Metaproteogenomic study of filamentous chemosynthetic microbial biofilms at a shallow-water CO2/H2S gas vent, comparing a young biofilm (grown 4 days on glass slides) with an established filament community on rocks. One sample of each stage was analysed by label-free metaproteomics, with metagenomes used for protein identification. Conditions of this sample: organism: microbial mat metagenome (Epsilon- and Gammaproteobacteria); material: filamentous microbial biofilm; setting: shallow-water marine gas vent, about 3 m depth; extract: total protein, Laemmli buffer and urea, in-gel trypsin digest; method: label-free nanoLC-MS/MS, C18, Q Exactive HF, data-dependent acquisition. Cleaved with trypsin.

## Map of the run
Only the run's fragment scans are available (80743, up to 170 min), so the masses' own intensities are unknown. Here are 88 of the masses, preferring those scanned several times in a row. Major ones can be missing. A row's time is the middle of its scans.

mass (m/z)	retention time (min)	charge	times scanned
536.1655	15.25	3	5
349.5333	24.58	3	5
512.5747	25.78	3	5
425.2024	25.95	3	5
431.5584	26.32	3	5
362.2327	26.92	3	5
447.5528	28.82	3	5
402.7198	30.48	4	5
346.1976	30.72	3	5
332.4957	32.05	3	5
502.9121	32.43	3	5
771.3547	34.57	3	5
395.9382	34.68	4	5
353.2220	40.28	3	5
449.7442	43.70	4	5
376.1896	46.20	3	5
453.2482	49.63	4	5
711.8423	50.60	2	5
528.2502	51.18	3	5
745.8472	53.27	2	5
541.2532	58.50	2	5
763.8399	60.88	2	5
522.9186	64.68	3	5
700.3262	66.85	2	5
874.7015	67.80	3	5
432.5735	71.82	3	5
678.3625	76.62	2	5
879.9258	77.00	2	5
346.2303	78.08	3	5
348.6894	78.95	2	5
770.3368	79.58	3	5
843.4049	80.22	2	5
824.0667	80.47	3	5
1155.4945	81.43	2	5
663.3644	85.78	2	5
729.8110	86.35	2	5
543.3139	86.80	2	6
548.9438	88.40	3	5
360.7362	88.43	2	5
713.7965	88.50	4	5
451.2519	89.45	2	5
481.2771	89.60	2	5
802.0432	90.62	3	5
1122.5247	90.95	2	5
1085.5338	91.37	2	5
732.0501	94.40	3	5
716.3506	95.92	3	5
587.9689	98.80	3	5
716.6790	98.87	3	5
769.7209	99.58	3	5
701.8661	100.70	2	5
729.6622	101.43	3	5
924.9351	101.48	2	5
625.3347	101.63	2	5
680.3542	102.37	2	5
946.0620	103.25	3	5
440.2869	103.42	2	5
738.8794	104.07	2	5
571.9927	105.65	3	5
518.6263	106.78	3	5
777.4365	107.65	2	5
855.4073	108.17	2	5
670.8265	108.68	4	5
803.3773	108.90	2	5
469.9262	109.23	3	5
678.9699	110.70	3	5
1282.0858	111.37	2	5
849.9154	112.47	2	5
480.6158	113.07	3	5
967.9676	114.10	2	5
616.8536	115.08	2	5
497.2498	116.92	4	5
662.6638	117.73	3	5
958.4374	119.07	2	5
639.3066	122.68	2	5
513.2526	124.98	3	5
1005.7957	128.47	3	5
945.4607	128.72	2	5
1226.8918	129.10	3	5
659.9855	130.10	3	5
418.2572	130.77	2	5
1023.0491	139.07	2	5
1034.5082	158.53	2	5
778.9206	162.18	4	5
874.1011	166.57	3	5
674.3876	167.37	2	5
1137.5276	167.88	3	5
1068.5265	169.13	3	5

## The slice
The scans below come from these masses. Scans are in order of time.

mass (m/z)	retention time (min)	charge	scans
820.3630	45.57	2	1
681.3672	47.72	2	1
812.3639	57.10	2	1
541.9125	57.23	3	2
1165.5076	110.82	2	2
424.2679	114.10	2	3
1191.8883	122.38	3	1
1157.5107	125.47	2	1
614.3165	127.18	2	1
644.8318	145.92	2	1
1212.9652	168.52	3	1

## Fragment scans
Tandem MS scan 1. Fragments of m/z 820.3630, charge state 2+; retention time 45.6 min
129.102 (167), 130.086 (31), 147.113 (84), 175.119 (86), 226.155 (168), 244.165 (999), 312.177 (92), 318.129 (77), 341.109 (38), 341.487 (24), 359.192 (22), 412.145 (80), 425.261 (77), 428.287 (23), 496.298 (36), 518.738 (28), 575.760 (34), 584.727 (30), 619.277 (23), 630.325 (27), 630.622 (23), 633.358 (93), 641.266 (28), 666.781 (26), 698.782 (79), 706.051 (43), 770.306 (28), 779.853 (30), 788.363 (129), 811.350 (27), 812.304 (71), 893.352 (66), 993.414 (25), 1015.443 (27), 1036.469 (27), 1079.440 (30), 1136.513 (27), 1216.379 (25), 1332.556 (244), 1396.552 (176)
Assignments: 129.102 -> y1-H2O, 130.086 -> y1-NH3, 147.113 -> y1, 226.155 -> y2-H2O, 244.165 -> y2, 318.129 -> b3, 359.192 -> y3, 584.727 -> b9++, 641.266 -> b5, 698.782 -> b11++, 770.306 -> b6, 788.363 -> parent-CH4SO++, 811.350 -> parent-H2O++, 1136.513 -> y9, 1332.556 -> b11-CH4SO, 1396.552 -> b11
Proposed sequence: TTDWHENHM(+15.99)LDPK, firm, 99%

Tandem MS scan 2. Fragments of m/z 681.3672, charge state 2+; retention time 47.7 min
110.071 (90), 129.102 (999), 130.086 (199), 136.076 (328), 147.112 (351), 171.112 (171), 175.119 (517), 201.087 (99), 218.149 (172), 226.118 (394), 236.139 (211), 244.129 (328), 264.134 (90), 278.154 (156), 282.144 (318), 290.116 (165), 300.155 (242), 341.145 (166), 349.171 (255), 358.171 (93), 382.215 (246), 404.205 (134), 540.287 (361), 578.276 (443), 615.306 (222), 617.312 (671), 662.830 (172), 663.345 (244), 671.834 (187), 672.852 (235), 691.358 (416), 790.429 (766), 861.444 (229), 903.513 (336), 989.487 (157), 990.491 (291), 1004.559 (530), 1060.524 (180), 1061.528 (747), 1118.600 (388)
Assignments: 129.102 -> y1-H2O, 130.086 -> y1-NH3, 147.112 -> y1, 226.118 -> b2-H2O, 244.129 -> b2, 341.145 -> b3-NH3, 349.171 -> y3, 358.171 -> b3, 578.276 -> y5, 672.852 -> parent-NH3++, 691.358 -> y6, 790.429 -> y7, 903.513 -> y8, 1004.559 -> y9, 1118.600 -> y10
Proposed sequence: DKNTIVITQSDK, firm, 99%

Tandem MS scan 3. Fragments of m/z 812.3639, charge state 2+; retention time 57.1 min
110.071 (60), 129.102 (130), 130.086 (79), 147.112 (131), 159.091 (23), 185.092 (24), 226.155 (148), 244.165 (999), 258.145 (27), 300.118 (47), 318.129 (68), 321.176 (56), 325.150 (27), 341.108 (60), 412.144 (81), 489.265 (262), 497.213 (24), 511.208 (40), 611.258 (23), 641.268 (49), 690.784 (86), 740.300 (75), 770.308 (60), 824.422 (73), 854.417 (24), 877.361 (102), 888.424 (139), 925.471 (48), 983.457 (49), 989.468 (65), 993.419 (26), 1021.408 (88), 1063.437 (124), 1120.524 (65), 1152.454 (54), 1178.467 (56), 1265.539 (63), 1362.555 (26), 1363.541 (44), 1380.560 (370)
Relative to scan 1, the neutral mass is about 16.00 Da lighter. Shared peaks include scan 1's b3, b5, b6, y1 and y2. Shifted by that mass, divided by the ion's charge: that scan's b11 to 1380.560, b11++ to 690.784, y9 to 1120.524.
Assignments: 110.071 -> imm. H, 129.102 -> y1-H2O, 130.086 -> y1-NH3, 147.112 -> y1, 159.091 -> imm. W, 185.092 -> b2-H2O, 226.155 -> y2-H2O, 244.165 -> y2, 300.118 -> b3-H2O, 318.129 -> b3, 497.213 -> int HMLD, 511.208 -> b8++, 641.268 -> b5, 690.784 -> b11++, 770.308 -> b6, 854.417 -> y7, 983.457 -> y8, 993.419 -> a8, 1021.408 -> b8, 1120.524 -> y9, 1152.454 -> b9, 1265.539 -> b10, 1362.555 -> b11-H2O, 1363.541 -> b11-NH3, 1380.560 -> b11
Proposed sequence: TTDWHENHMLDPK, firm, 99%

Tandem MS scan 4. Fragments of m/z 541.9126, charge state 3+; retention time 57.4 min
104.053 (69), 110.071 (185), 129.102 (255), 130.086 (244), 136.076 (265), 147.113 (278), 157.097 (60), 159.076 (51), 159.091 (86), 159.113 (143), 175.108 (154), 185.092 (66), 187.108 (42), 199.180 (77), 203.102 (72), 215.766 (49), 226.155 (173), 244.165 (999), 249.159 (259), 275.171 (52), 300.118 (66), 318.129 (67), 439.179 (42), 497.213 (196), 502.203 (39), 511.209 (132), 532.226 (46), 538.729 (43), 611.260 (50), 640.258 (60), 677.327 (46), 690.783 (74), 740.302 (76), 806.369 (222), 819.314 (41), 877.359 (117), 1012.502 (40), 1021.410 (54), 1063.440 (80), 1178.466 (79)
Same neutral mass as scan 3, at another charge and at about the same time. Recurring here: that scan's b3, b8, b8++, b11++, y1 and y2.
Assignments: 104.053 -> imm. M, 110.071 -> imm. H, 129.102 -> y1-H2O, 130.086 -> y1-NH3, 147.113 -> y1, 159.091 -> imm. W, 175.108 -> a2, 185.092 -> b2-H2O, 203.102 -> b2, 226.155 -> y2-H2O, 244.165 -> y2, 300.118 -> b3-H2O, 318.129 -> b3, 502.203 -> b8-H2O++, 511.209 -> b8++, 690.783 -> b11++, 1021.410 -> b8
Proposed sequence: TTDWHENHMLDPK, good, 90%

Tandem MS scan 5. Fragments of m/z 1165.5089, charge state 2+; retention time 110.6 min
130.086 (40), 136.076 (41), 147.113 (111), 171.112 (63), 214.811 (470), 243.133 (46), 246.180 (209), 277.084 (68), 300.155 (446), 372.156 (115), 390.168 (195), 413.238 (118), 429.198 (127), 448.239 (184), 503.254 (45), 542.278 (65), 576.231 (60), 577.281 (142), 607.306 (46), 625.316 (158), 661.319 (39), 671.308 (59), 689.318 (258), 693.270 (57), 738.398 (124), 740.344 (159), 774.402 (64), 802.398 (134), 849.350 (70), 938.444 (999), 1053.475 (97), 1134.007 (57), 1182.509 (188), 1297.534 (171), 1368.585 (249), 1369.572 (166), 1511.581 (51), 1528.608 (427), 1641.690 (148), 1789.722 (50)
Assignments: 130.086 -> y1-NH3, 136.076 -> imm. Y, 147.113 -> y1, 171.112 -> b2, 243.133 -> int EL, 246.180 -> y2, 277.084 -> int EM(+15.99), 300.155 -> b3, 372.156 -> int LEM(+15.99)-H2O, 390.168 -> int LEM(+15.99), 413.238 -> b4, 429.198 -> int GELE, 448.239 -> y4, 503.254 -> int LEM(+15.99)I, 542.278 -> b5, 577.281 -> y5, 625.316 -> b6-CH4SO, 661.319 -> a6, 671.308 -> b6-H2O, 689.318 -> b6, 693.270 -> int PTYESD, 738.398 -> b7-CH4SO, 740.344 -> y6, 774.402 -> a7, 802.398 -> b7, 938.444 -> y8, 1053.475 -> y9, 1182.509 -> y10, 1297.534 -> y11, 1368.585 -> y12, 1511.581 -> y13-NH3, 1528.608 -> y13, 1641.690 -> y14
Proposed sequence: LGELEM(+15.99)IC(+57.02)ADEDPTYESDVK, firm, 99%

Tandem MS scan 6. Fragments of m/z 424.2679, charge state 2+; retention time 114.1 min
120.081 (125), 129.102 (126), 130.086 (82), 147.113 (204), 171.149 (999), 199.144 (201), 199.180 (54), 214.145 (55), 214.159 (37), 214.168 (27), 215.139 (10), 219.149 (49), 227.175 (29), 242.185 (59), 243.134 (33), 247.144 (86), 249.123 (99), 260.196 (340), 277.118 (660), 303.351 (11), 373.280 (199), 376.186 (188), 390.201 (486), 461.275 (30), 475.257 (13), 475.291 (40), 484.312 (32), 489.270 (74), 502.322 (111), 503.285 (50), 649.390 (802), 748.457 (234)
Assignments: 120.081 -> imm. F, 129.102 -> y1-H2O, 130.086 -> y1-NH3, 147.113 -> y1, 171.149 -> a2, 199.144 -> b2, 199.180 -> int IL-CO, 215.139 -> int EI-CO, 219.149 -> int VF-CO, 227.175 -> int IL, 242.185 -> y2-H2O, 243.134 -> int EI, 247.144 -> int VF, 249.123 -> int FE-CO, 260.196 -> y2, 277.118 -> int FE, 373.280 -> y3, 376.186 -> int VFE, 390.201 -> int FEI, 475.257 -> b4, 484.312 -> y4-H2O, 489.270 -> int VFEI, 502.322 -> y4, 503.285 -> int FEIL, 649.390 -> y5, 748.457 -> y6
Proposed sequence: VVFEILK, firm, 99%

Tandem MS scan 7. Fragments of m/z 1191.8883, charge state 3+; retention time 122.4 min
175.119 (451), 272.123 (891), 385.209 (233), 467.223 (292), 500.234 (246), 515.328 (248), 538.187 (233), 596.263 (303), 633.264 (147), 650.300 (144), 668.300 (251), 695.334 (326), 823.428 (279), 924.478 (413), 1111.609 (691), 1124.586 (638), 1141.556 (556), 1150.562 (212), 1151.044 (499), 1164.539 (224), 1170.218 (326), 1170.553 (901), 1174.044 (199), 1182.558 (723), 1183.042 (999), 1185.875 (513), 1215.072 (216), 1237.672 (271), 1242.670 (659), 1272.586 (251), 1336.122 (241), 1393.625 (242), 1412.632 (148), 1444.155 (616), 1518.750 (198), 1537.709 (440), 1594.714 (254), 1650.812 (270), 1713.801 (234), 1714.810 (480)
Assignments: 175.119 -> y1, 272.123 -> b3, 385.209 -> b4, 467.223 -> y3, 500.234 -> b5, 596.263 -> y4, 695.334 -> y5, 823.428 -> y6, 924.478 -> y7, 1124.586 -> y9, 1170.218 -> parent-CH4SO+++, 1170.553 -> parent-CH4SO+++ iso1, 1185.875 -> parent-NH3+++, 1237.672 -> y10, 1336.122 -> y23++, 1393.625 -> y24++, 1444.155 -> y25++, 1594.714 -> y28++
Proposed sequence: DGVLDSVTDQDSKDSTYSM(+15.99)SSTLSLTKVEYER at M+1, good, 90%

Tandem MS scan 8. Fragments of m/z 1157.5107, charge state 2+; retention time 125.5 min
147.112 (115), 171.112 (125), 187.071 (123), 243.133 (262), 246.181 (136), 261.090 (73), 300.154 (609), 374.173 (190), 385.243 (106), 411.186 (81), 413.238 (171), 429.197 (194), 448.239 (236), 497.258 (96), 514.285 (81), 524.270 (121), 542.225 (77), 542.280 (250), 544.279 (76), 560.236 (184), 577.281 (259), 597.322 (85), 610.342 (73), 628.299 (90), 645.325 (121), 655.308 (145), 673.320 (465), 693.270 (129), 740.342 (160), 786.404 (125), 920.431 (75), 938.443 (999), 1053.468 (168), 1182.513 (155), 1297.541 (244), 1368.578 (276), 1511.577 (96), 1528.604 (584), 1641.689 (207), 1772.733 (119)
Relative to scan 5, this peptide measures about 16.00 Da lighter. Shared peaks include scan 5's y6, y8, y9, y10, y11, y12, y13 and y14. Shifted by that mass: scan 5's b6 to 673.320, b7 to 786.404.
Assignments: 147.112 -> y1, 171.112 -> b2, 187.071 -> int GE, 243.133 -> int EL, 246.181 -> y2, 261.090 -> int EM, 300.154 -> b3, 374.173 -> int LEM, 385.243 -> a4, 413.238 -> b4, 429.197 -> int GELE, 448.239 -> y4, 514.285 -> a5, 524.270 -> b5-H2O, 542.280 -> b5, 577.281 -> y5, 645.325 -> a6, 655.308 -> b6-H2O, 673.320 -> b6, 693.270 -> int PTYESD, 740.342 -> y6, 786.404 -> b7, 920.431 -> y8-H2O, 938.443 -> y8, 1053.468 -> y9, 1182.513 -> y10, 1297.541 -> y11, 1368.578 -> y12, 1511.577 -> y13-NH3, 1528.604 -> y13, 1641.689 -> y14, 1772.733 -> y15
Proposed sequence: LGELEMIC(+57.02)ADEDPTYESDVK, firm, 99%

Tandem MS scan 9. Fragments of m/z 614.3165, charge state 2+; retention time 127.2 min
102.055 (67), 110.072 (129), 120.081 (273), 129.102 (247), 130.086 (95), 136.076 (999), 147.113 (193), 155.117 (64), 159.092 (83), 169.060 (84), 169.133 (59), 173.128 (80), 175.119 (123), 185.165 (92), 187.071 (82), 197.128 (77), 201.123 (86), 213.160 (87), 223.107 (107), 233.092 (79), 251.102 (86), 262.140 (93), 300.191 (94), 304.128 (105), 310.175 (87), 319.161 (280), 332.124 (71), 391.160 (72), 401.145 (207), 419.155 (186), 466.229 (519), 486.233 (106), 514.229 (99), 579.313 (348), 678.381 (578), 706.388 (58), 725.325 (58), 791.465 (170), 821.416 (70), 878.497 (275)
Assignments: 102.055 -> a1, 120.081 -> imm. F, 129.102 -> y1-H2O, 130.086 -> y1-NH3, 136.076 -> imm. Y, 147.113 -> y1, 169.060 -> b2-H2O, 173.128 -> int SI-CO, 185.165 -> int IV-CO, 187.071 -> b2, 201.123 -> int SI, 213.160 -> int IV, 223.107 -> int YS-CO, 233.092 -> int YS-H2O, 251.102 -> int YS, 262.140 -> y2, 300.191 -> int SIV, 319.161 -> y3, 332.124 -> b3-H2O, 419.155 -> b4-H2O, 466.229 -> y4, 579.313 -> y5, 678.381 -> y6, 791.465 -> y7, 878.497 -> y8
Proposed sequence: EGYSIVIFGDK, firm, 99%

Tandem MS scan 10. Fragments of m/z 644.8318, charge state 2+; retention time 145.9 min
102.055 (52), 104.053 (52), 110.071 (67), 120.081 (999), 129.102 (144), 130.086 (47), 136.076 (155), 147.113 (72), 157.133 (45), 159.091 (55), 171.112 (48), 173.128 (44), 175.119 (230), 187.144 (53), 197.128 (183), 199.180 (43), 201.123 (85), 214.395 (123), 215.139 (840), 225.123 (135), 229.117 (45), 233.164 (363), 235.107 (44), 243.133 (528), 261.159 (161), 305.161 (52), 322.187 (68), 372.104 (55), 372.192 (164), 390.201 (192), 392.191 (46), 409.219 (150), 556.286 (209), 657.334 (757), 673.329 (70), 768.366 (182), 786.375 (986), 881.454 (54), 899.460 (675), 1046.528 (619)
Assignments: 102.055 -> a1, 120.081 -> imm. F, 175.119 -> y1, 215.139 -> a2, 225.123 -> b2-H2O, 233.164 -> int LF-CO, 235.107 -> int FS, 243.133 -> b2, 261.159 -> int LF, 305.161 -> y2-NH3, 322.187 -> y2, 372.192 -> b3-H2O, 390.201 -> b3, 392.191 -> y3-NH3, 409.219 -> y3, 556.286 -> y4, 657.334 -> y5, 768.366 -> y6-H2O, 786.375 -> y6, 881.454 -> y7-H2O, 899.460 -> y7, 1046.528 -> y8
Proposed sequence: ELFLETFSFR, firm, 99%

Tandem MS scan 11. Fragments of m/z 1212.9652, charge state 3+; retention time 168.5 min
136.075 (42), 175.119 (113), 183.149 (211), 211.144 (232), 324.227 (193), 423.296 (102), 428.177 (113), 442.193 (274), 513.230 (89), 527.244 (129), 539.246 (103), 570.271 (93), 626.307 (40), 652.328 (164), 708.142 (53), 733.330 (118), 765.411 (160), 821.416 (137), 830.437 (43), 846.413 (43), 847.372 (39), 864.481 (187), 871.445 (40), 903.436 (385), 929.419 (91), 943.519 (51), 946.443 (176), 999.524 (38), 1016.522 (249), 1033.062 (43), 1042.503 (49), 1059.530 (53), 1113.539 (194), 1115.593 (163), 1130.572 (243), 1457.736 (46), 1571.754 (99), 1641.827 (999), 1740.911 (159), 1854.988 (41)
Assignments: 136.075 -> imm. Y, 175.119 -> y1, 183.149 -> int PI-CO, 211.144 -> int PI, 324.227 -> int PII, 423.296 -> int PIIV, 428.177 -> int PSQD, 527.244 -> int PSQDV, 570.271 -> y4, 733.330 -> y5, 821.416 -> y14++, 846.413 -> y6, 903.436 -> y7, 1016.522 -> y8, 1115.593 -> y9, 1457.736 -> y12, 1641.827 -> y14, 1740.911 -> y15
Proposed sequence: LMMSTNNILSPANGEPIIVPSQDVVLGLYYMTR, good, 90%

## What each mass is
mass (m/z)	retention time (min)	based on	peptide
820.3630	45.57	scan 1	TTDWHENHM(+15.99)LDPK
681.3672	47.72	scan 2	DKNTIVITQSDK
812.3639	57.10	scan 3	TTDWHENHMLDPK
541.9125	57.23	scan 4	TTDWHENHMLDPK
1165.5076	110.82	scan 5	LGELEM(+15.99)IC(+57.02)ADEDPTYESDVK
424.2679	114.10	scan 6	VVFEILK
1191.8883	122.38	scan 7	DGVLDSVTDQDSKDSTYSM(+15.99)SSTLSLTKVEYER at M+1
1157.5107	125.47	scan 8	LGELEMIC(+57.02)ADEDPTYESDVK
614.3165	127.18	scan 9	EGYSIVIFGDK
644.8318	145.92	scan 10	ELFLETFSFR
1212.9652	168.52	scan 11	LMMSTNNILSPANGEPIIVPSQDVVLGLYYMTR